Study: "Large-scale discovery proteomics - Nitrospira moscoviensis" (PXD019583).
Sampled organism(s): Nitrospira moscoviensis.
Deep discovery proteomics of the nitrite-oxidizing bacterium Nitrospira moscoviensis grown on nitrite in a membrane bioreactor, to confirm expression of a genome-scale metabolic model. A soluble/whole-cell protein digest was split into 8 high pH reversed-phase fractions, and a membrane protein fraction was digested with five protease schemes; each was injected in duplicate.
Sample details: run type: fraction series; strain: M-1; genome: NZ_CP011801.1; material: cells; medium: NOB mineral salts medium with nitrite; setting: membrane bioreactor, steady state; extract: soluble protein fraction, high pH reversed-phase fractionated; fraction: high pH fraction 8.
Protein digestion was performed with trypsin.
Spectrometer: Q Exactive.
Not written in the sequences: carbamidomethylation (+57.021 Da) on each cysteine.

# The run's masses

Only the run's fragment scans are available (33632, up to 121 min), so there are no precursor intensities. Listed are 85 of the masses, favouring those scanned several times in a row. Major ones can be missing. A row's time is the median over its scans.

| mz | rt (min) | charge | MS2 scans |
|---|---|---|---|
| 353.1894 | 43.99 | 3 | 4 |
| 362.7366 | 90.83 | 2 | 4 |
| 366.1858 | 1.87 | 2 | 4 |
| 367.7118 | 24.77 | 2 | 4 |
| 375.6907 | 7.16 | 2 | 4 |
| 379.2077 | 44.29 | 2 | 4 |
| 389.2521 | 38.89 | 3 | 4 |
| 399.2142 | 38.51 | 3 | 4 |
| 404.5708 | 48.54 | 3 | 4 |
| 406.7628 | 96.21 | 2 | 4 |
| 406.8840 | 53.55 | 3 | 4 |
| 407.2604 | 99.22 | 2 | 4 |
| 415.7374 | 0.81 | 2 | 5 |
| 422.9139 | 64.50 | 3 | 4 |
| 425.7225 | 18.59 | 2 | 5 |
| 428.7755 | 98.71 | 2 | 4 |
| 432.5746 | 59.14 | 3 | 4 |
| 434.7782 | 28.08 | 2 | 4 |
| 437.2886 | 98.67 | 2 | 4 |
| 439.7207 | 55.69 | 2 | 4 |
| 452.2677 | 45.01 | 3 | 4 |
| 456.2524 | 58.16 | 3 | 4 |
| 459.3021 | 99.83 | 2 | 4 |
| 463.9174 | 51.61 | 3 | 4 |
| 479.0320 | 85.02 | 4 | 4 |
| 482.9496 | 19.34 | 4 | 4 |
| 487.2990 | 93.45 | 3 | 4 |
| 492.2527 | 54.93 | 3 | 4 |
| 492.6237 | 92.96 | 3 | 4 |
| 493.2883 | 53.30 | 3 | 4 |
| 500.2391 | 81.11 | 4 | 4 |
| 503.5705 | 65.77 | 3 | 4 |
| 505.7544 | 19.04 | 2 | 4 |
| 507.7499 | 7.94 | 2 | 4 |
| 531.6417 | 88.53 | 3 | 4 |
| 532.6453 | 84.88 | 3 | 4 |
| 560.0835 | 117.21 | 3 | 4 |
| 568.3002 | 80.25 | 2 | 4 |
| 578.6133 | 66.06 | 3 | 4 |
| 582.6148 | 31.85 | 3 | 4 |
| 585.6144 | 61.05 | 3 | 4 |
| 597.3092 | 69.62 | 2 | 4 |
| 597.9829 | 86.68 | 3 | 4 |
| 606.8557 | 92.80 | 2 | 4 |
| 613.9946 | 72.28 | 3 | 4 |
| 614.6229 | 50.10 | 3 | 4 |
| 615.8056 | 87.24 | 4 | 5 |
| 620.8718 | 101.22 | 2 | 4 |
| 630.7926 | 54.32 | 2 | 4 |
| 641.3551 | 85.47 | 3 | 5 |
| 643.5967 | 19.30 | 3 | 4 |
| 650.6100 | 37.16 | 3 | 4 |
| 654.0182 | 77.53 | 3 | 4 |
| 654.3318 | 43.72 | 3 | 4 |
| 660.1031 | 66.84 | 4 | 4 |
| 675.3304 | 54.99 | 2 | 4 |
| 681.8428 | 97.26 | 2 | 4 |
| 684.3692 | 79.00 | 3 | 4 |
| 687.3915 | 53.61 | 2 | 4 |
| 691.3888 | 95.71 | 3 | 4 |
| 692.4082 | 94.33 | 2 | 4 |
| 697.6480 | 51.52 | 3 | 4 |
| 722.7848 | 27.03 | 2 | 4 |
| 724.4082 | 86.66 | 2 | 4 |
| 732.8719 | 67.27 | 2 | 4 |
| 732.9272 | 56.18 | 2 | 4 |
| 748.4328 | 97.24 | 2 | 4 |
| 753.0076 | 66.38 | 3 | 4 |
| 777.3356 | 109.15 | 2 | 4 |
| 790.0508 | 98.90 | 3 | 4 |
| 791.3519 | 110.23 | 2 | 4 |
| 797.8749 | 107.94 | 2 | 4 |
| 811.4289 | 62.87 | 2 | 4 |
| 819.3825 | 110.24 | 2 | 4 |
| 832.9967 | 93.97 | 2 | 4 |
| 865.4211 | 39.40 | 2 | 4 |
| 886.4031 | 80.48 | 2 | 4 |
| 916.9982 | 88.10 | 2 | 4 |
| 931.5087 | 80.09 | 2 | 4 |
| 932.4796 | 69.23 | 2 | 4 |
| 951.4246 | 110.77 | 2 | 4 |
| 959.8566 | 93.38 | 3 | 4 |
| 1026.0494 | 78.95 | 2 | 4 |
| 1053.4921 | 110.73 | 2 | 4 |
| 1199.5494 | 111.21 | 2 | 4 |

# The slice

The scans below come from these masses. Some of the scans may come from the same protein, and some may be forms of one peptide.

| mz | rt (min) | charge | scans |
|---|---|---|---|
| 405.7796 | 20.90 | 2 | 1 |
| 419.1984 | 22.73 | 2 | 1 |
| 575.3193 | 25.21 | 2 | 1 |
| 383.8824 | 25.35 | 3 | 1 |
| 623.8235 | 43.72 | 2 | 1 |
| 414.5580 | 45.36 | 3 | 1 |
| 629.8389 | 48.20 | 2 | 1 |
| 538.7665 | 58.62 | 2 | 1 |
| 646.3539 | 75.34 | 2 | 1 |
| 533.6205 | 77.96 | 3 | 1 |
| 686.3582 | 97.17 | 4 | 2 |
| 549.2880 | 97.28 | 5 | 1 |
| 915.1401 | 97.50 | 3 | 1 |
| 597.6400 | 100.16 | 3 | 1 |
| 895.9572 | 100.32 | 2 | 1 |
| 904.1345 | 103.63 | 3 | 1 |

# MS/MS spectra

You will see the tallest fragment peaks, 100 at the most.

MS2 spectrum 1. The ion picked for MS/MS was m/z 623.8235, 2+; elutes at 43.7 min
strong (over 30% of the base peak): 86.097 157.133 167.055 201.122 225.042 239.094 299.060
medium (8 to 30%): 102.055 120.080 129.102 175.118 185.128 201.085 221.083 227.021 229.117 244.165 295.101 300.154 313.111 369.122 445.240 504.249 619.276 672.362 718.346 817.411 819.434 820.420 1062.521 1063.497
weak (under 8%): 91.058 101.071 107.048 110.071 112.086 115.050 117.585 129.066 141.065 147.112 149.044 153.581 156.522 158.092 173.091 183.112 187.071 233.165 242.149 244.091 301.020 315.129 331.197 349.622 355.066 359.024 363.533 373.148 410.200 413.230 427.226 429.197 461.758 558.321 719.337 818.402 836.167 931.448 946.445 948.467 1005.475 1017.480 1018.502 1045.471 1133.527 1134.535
Leading candidate: LAGGEFNINSPK
Posterior probability: 99%
From: DNA polymerase I (polA, A0A0K2GIU7)
Fragment assignments:
86.097 → Imm-L/I
102.055 → Imm-E
120.080 → Imm-F
129.102 → y1-H2O+
147.112 → y1+
157.133 → a2+
185.128 → b2+
242.149 → b3+
244.091 → internal GGE
244.165 → y2+
315.129 → internal AGGE
331.197 → y3+
410.200 → b5-H2O+
427.226 → y4-H2O+
445.240 → y4+
558.321 → y5+
672.362 → y6+
819.434 → y7+
931.448 → y8-NH3+
948.467 → y8+
1062.521 → y10+

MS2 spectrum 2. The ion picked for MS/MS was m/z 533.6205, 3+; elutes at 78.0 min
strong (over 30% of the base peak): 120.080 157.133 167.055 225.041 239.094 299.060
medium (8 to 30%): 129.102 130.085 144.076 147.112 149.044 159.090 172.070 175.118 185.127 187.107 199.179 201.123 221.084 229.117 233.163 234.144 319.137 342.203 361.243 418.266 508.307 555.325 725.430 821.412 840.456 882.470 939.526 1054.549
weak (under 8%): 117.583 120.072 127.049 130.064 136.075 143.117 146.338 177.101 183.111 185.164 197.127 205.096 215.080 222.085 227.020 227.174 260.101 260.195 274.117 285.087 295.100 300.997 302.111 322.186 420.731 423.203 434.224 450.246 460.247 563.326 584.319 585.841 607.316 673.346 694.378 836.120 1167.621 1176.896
Leading candidate: NGFLLDVDGLHALSK
Posterior probability: 99%
From: DNA polymerase I (polA, A0A0K2GIU7)
Fragment assignments:
120.080 → Imm-F
129.102 → y1-H2O+
130.085 → y1-NH3+
144.076 → a2+
147.112 → y1+
172.070 → b2+
201.123 → y4-NH3++
234.144 → y2+
302.111 → b3-NH3+
319.137 → b3+
322.186 → internal LHA
342.203 → internal LLD
418.266 → y4+
420.731 → y8++
555.325 → y5+
584.319 → y11++
725.430 → y7+
840.456 → y8+
939.526 → y9+
1054.549 → y10+
1167.621 → y11+

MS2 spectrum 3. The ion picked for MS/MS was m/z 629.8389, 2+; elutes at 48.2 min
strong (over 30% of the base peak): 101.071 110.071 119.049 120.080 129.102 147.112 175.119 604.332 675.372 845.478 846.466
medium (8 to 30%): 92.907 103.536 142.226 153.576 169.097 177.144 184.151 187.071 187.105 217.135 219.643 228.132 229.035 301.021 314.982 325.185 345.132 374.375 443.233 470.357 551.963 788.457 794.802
Leading candidate: ADVQGIALSAASR
Posterior probability: 99%
From: DNA polymerase I (polA, A0A0K2GIU7)
Fragment assignments:
101.071 → Imm-Q
175.119 → y1+
187.071 → b2+
604.332 → y6+
675.372 → y7+
788.457 → y8+
845.478 → y9+

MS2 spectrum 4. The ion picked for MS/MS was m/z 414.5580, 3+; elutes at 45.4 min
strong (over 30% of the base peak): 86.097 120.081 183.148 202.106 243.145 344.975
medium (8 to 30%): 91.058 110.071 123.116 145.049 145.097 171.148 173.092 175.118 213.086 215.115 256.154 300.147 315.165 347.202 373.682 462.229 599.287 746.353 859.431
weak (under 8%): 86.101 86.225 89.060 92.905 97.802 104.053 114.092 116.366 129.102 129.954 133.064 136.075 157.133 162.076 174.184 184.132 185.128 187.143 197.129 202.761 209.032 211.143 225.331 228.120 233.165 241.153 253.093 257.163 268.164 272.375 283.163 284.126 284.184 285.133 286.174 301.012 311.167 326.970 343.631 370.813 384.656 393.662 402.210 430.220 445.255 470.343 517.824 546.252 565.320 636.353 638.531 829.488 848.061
Leading candidate: PITALFHDATR
Posterior probability: 99%
From: DNA polymerase I (polA, A0A0K2GIU7)
Fragment assignments:
86.097 → Imm-L/I
110.071 → Imm-H
120.081 → Imm-F
175.118 → y1+
183.148 → a2+
211.143 → b2+
268.164 → internal ITA-H2O
286.174 → internal ITA
300.147 → y5++
347.202 → y3+
373.682 → y6++
430.220 → y7++
462.229 → y4+
599.287 → y5+
746.353 → y6+
859.431 → y7+

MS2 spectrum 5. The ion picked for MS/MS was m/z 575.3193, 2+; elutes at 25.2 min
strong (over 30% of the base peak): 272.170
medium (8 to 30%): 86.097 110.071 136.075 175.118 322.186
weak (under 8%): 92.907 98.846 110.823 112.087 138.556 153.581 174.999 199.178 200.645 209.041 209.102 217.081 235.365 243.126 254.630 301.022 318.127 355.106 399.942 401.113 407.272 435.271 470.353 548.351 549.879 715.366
Leading candidate: ILAHLSQDPR
Posterior probability: 90%
From: DNA polymerase I (polA, A0A0K2GIU7)
Fragment assignments:
86.097 → Imm-L/I
110.071 → Imm-H
112.087 → Imm-R-NH3
175.118 → y1+
199.178 → a2+
209.102 → internal AH
272.170 → y2+
322.186 → internal LAH
407.272 → a4+
435.271 → b4+
548.351 → b5+
715.366 → y6+

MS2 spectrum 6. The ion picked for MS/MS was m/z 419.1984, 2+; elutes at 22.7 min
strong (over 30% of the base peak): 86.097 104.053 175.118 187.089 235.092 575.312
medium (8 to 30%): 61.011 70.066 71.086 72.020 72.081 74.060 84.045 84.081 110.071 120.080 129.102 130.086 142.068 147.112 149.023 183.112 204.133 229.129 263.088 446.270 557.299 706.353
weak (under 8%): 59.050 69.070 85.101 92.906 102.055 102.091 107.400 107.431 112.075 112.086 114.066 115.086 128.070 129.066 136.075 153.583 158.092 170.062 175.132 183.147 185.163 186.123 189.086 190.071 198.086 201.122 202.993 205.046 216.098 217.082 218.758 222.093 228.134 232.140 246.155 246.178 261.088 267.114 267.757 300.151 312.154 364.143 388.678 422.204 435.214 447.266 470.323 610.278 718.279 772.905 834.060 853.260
Leading candidate: MMESIAR
Posterior probability: 99%
From: DNA polymerase I (polA, A0A0K2GIU7)
Fragment assignments:
84.045 → Imm-E-H2O
86.097 → Imm-L/I
102.055 → Imm-E
104.053 → Imm-M
112.086 → Imm-R-NH3
158.092 → y1-NH3+
175.118 → y1+
183.112 → internal SI-H2O
189.086 → internal ES-CO
201.122 → internal SI
217.082 → internal ES
229.129 → y2-NH3+
235.092 → a2+
246.155 → y2+
261.088 → internal ME
263.088 → b2+
446.270 → y4+
557.299 → y5-H2O+
575.312 → y5+
706.353 → y6+

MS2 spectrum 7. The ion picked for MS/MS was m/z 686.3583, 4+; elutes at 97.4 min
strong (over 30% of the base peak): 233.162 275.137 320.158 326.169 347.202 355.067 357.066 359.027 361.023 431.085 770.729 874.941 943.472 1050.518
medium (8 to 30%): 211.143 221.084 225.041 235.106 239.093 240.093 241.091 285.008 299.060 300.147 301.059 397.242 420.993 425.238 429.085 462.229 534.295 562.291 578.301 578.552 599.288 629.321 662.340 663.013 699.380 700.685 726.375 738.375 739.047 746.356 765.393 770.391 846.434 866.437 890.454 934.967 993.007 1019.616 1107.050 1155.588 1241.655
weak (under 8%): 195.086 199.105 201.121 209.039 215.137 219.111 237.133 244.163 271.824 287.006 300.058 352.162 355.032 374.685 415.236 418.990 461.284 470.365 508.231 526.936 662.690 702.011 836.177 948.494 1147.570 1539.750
Against scan 4, this peptide measures about 1500.75 Da heavier. The peaks in common include scan 4's y3+, y4+, y5+, y5++ and y6+.
Leading candidate: TAFIPLDVHGYMRPITALFHDATR
Posterior probability: 99%
From: DNA polymerase I (polA, A0A0K2GIU7)
Fragment assignments:
195.086 → internal HG
211.143 → internal IP
215.137 → internal IT
219.111 → internal AF
237.133 → internal VH
300.147 → y5++
320.158 → b3+
326.169 → internal PLD
347.202 → y3+
352.162 → internal DVH
415.236 → b4-H2O+
425.238 → internal PLDV
462.229 → y4+
508.231 → internal GYMR
599.288 → y5+
629.321 → y16+++
662.340 → y17+++
699.380 → y12++
700.685 → y18+++
738.375 → y19+++
746.356 → y6+
770.729 → y20+++
846.434 → y14++
866.437 → y15-NH3++
874.941 → y15++
934.967 → y16-NH3++
943.472 → y16++
993.007 → y17++
1050.518 → y18++
1107.050 → y19++
1155.588 → y20++
1241.655 → y11+

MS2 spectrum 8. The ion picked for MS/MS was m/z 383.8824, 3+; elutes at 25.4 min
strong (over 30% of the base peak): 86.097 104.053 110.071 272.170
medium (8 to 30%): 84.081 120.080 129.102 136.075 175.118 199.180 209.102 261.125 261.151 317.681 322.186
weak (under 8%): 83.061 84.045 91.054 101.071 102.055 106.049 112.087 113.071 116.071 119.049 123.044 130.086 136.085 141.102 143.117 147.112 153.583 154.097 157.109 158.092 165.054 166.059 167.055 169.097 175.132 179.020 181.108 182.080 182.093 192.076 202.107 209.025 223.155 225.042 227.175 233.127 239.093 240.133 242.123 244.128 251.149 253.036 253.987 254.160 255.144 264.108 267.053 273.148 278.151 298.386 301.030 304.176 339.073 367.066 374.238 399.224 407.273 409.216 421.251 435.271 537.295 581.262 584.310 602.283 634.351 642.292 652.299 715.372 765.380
Same neutral mass as scan 5, in a different charge state and at about the same time. Recurring here: scan 5's b4+, y1+, y2+ and y6+.
Leading candidate: ILAHLSQDPR
Posterior probability: 99%
From: DNA polymerase I (polA, A0A0K2GIU7)
Fragment assignments:
84.045 → Imm-Q-NH3
86.097 → Imm-L/I
101.071 → Imm-Q
110.071 → Imm-H
112.087 → Imm-R-NH3
157.109 → y1-H2O+
158.092 → y1-NH3+
175.118 → y1+
181.108 → internal AH-CO
199.180 → a2+
209.102 → internal AH
223.155 → internal HL-CO
227.175 → b2+
251.149 → internal HL
254.160 → y2-H2O+
255.144 → y2-NH3+
272.170 → y2+
322.186 → internal LAH
407.273 → a4+
409.216 → internal AHLS
435.271 → b4+
602.283 → y5+
715.372 → y6+

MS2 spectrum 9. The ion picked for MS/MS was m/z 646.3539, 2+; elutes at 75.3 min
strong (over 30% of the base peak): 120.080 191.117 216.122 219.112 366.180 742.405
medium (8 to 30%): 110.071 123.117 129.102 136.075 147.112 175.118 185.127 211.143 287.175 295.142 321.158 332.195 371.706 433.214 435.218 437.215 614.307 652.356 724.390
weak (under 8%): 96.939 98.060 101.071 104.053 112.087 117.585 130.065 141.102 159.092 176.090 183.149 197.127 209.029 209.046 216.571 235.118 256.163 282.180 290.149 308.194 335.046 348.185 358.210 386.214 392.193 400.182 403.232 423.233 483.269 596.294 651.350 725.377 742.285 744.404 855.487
Leading candidate: AFFALPPLSNSK
Posterior probability: 99%
From: DNA polymerase I (polA, A0A0K2GIU7)
Fragment assignments:
120.080 → Imm-F
129.102 → y1-H2O+
147.112 → y1+
183.149 → internal LP-CO
185.127 → internal AL
191.117 → a2+
211.143 → internal LP
219.112 → b2+
282.180 → internal ALP
295.142 → internal FF
308.194 → internal LPP
332.195 → internal FAL
348.185 → y3+
366.180 → b3+
371.706 → y7++
435.218 → y4+
437.215 → b4+
724.390 → y7-H2O+
725.377 → y7-NH3+
742.405 → y7+
744.404 → b7+
855.487 → y8+

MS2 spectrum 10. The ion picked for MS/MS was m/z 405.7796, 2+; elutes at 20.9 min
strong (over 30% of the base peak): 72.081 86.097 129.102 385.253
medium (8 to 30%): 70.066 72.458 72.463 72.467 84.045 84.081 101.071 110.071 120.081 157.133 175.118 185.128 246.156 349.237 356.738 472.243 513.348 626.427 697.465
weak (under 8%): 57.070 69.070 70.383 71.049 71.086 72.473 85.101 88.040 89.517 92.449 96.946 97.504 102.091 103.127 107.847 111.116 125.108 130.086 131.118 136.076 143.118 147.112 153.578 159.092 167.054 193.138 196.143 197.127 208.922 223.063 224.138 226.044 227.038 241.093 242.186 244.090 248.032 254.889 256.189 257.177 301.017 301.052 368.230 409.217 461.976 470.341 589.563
Leading candidate: LALKPIR
Posterior probability: 99%
From: DNA polymerase I (polA, A0A0K2GIU7)
Fragment assignments:
70.066 → Imm-P
84.081 → Imm-K-NH3
86.097 → Imm-L/I
157.133 → a2+
175.118 → y1+
185.128 → b2+
257.177 → y4++
349.237 → y6++
368.230 → y3-NH3+
385.253 → y3+
513.348 → y4+
626.427 → y5+
697.465 → y6+

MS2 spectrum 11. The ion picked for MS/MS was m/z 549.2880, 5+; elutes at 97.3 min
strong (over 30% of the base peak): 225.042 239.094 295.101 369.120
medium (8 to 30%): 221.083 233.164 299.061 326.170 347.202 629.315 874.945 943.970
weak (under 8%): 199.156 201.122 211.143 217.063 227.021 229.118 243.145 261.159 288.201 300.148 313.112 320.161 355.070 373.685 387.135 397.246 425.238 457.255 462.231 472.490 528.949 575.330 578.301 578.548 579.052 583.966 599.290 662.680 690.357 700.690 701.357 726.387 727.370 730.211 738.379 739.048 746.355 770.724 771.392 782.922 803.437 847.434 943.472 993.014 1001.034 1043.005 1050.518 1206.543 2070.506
The same neutral mass as scan 7, at another charge and at about the same time. Shared peaks include that scan's y15++, y16++, y16+++, y17++, y18++, y18+++, y19+++ and y20+++.
Leading candidate: TAFIPLDVHGYMRPITALFHDATR
Posterior probability: 90%
From: DNA polymerase I (polA, A0A0K2GIU7)
Fragment assignments:
300.148 → y5++
320.161 → b3+
347.202 → y3+
373.685 → y6++
462.231 → y4+
599.290 → y5+
629.315 → y16+++
700.690 → y18+++
738.379 → y19+++
746.355 → y6+
770.724 → y20+++
847.434 → b15-H2O++
874.945 → y15++
943.472 → y16++
943.970 → y16++ iso1
993.014 → y17++
1050.518 → y18++

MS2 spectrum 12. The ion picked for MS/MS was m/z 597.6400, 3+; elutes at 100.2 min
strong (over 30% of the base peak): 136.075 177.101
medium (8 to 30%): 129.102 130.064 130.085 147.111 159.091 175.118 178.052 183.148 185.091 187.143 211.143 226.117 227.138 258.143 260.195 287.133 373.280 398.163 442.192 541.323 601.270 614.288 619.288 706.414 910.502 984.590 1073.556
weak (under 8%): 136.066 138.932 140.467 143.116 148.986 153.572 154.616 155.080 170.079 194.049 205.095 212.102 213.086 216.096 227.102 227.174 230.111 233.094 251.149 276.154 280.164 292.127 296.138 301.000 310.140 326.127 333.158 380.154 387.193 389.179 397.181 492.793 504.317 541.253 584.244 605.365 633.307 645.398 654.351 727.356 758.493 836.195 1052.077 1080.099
Leading candidate: GFQTNAVYGFTTMLLK
Posterior probability: 99%
From: DNA polymerase I (polA, A0A0K2GIU7)
Fragment assignments:
129.102 → y1-H2O+
130.085 → y1-NH3+
136.075 → Imm-Y
147.111 → y1+
177.101 → a2+
187.143 → y3++
205.095 → b2+
260.195 → y2+
287.133 → internal TNA
333.158 → b3+
373.280 → y3+
504.317 → y4+
601.270 → b6-H2O+
605.365 → y5+
619.288 → b6+
706.414 → y6+
910.502 → y8+
1073.556 → y9+

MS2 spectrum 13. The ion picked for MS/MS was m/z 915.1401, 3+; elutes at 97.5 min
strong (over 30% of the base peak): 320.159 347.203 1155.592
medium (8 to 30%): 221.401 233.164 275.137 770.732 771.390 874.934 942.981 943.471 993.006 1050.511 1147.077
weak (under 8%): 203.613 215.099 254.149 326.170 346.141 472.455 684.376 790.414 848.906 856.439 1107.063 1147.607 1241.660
Leading candidate: TAFIPLDVHGYMRPITALFHDATR at M+1
Posterior probability: 90%
From: DNA polymerase I (polA, A0A0K2GIU7)
Fragment assignments:
215.099 → internal DV
320.159 → b3+
326.170 → internal PLD
347.203 → y3+
856.439 → b15++
874.934 → y15++
943.471 → y16++
993.006 → y17++
1050.511 → y18++
1107.063 → y19++
1147.077 → y20-NH3++
1155.592 → y20++
1241.660 → y11+

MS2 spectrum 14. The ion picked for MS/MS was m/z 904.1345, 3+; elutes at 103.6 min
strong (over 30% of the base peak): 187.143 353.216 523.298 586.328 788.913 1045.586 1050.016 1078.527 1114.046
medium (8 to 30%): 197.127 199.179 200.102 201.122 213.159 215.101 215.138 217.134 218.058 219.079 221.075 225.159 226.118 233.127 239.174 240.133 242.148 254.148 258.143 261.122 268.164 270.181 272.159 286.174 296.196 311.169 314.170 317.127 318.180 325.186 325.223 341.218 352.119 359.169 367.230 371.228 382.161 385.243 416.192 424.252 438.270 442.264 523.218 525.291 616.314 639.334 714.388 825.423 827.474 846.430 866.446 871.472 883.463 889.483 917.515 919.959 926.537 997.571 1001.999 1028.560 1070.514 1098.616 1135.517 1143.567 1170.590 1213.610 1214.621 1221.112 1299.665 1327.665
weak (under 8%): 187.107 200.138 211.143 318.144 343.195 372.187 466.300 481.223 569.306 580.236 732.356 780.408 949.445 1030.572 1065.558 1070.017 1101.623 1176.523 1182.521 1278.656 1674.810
Leading candidate: IGVTLAGPYFDTMIADYLLNPNRR
Posterior probability: 90%
From: DNA polymerase I (polA, A0A0K2GIU7)
Fragment assignments:
187.143 → internal TL-CO
197.127 → internal TL-H2O
201.122 → internal VT
215.138 → internal TL
226.118 → internal AGP
233.127 → internal PY-CO
240.133 → internal GVT-H2O
242.148 → internal LAG
258.143 → internal GVT
261.122 → internal PY
268.164 → internal TLA-H2O
270.181 → b3+
286.174 → internal TLA
318.144 → internal GPY
325.186 → internal LNP
341.218 → internal LLN
343.195 → internal TLAG
353.216 → b4-H2O+
371.228 → b4+
385.243 → internal VTLA
438.270 → internal LLNP
466.300 → b5-H2O+
523.218 → internal PYFD
523.298 → y8++
525.291 → y4-NH3+
639.334 → y5-NH3+
780.408 → y13-NH3++
788.913 → y13++
846.430 → y14++
866.446 → y23+++
919.959 → y15++
1028.560 → y8-NH3+
1045.586 → y8+
1050.016 → y17++
1070.017 → y18-NH3++
1070.514 → y18-NH3++ iso1
1078.527 → y18++
1114.046 → y19++
1170.590 → y20++
1214.621 → y10-NH3+
1221.112 → y21++
1674.810 → y14-NH3+

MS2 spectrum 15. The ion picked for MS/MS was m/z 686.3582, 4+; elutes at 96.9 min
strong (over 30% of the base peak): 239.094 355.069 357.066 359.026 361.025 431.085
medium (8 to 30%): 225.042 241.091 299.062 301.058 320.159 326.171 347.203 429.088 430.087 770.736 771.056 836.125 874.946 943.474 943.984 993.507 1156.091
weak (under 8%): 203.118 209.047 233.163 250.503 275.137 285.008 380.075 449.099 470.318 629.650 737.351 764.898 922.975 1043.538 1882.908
The same neutral mass as scan 11, at another charge and at about the same time. Recurring here: scan 11's b3+, y3+, y15++, y16++ and y20+++.
Leading candidate: TAFIPLDVHGYMRPITALFHDATR
Posterior probability: 90%
From: DNA polymerase I (polA, A0A0K2GIU7)
Fragment assignments:
320.159 → b3+
347.203 → y3+
764.898 → y13++
770.736 → y20+++
874.946 → y15++
943.474 → y16++
943.984 → y16++ iso1

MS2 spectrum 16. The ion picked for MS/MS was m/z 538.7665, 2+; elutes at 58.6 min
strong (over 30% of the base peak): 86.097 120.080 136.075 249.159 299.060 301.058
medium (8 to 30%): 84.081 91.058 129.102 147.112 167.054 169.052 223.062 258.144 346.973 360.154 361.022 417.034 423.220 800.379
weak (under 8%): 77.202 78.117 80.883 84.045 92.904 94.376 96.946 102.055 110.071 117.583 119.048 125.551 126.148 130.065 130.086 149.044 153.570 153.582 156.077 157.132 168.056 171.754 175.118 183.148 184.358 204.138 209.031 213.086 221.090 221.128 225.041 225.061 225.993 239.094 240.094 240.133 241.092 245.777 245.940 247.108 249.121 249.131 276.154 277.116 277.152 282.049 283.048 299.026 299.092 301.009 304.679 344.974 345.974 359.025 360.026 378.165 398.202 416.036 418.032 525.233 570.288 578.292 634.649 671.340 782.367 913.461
Leading candidate: YIETFFEK
Posterior probability: 99%
From: DNA polymerase I (polA, A0A0K2GIU7)
Fragment assignments:
84.045 → Imm-E-H2O
84.081 → Imm-K-NH3
86.097 → Imm-L/I
102.055 → Imm-E
120.080 → Imm-F
129.102 → y1-H2O+
130.086 → y1-NH3+
136.075 → Imm-Y
147.112 → y1+
221.128 → internal TF-CO
249.121 → internal TF
249.159 → a2+
258.144 → y2-H2O+
276.154 → y2+
277.116 → internal FE
277.152 → b2+
360.154 → internal ETF-H2O
378.165 → internal ETF
423.220 → y3+
525.233 → internal ETFF
570.288 → y4+
671.340 → y5+
782.367 → y6-H2O+
800.379 → y6+
913.461 → y7+

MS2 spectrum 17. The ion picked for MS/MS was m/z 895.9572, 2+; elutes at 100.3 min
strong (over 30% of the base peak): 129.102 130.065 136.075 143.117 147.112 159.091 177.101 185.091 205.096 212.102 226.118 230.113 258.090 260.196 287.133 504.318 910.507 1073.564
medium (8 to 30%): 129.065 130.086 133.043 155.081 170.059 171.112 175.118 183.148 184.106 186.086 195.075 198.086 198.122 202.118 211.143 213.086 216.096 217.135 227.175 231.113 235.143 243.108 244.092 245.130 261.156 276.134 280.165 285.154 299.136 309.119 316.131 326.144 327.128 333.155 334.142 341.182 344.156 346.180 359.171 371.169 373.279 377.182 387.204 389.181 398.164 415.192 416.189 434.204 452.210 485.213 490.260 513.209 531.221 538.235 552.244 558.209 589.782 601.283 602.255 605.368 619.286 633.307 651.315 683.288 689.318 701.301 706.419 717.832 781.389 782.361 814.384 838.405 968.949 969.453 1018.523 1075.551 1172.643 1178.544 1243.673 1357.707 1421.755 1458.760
The same neutral mass as scan 12, at another charge and at about the same time. Recurring here: that scan's y1+, y2+, y3+, y4+, y5+, y6+, y8+ and y9+.
Leading candidate: GFQTNAVYGFTTMLLK
Posterior probability: 99%
From: DNA polymerase I (polA, A0A0K2GIU7)
Fragment assignments:
129.102 → y1-H2O+
130.086 → y1-NH3+
136.075 → Imm-Y
147.112 → y1+
177.101 → a2+
205.096 → b2+
260.196 → y2+
285.154 → internal NAV
287.133 → internal TNA
316.131 → b3-NH3+
326.144 → internal QTN-H2O
333.155 → b3+
334.142 → internal TTM
344.156 → internal QTN
346.180 → internal TML
359.171 → internal FQT-H2O
373.279 → y3+
377.182 → internal FQT
415.192 → internal QTNA
416.189 → b4-H2O+
434.204 → b4+
504.318 → y4+
531.221 → b5-NH3+
602.255 → b6-NH3+
605.368 → y5+
619.286 → b6+
706.419 → y6+
910.507 → y8+
1073.564 → y9+
1172.643 → y10+
1243.673 → y11+
1357.707 → y12+
1458.760 → y13+

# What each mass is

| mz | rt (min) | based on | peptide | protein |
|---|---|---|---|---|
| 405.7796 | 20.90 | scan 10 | LALKPIR | polA |
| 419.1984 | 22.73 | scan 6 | MMESIAR | polA |
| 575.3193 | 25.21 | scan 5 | ILAHLSQDPR | polA |
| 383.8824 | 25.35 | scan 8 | ILAHLSQDPR | polA |
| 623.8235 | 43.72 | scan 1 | LAGGEFNINSPK | polA |
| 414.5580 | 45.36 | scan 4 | PITALFHDATR | polA |
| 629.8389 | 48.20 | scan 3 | ADVQGIALSAASR | polA |
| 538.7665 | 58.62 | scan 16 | YIETFFEK | polA |
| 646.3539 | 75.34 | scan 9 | AFFALPPLSNSK | polA |
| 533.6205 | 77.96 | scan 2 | NGFLLDVDGLHALSK | polA |
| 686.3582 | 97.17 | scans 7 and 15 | TAFIPLDVHGYMRPITALFHDATR | polA |
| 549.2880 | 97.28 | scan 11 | TAFIPLDVHGYMRPITALFHDATR | polA |
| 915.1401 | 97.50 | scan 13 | TAFIPLDVHGYMRPITALFHDATR at M+1 | polA |
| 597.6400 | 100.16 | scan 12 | GFQTNAVYGFTTMLLK | polA |
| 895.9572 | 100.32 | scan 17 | GFQTNAVYGFTTMLLK | polA |
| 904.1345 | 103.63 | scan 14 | IGVTLAGPYFDTMIADYLLNPNRR | polA |

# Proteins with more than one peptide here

- Scans 1, 2, 3, 4, 5, 6, 7, 8, 9, 10, 11, 12, 13, 14, 15, 16 and 17: 12 peptides of DNA polymerase I (polA, A0A0K2GIU7). These scans cover residues 16-43, 330-366, 383-406, 490-504, 513-531, 541-547, 659-668 and 733-740 of its 878 residues.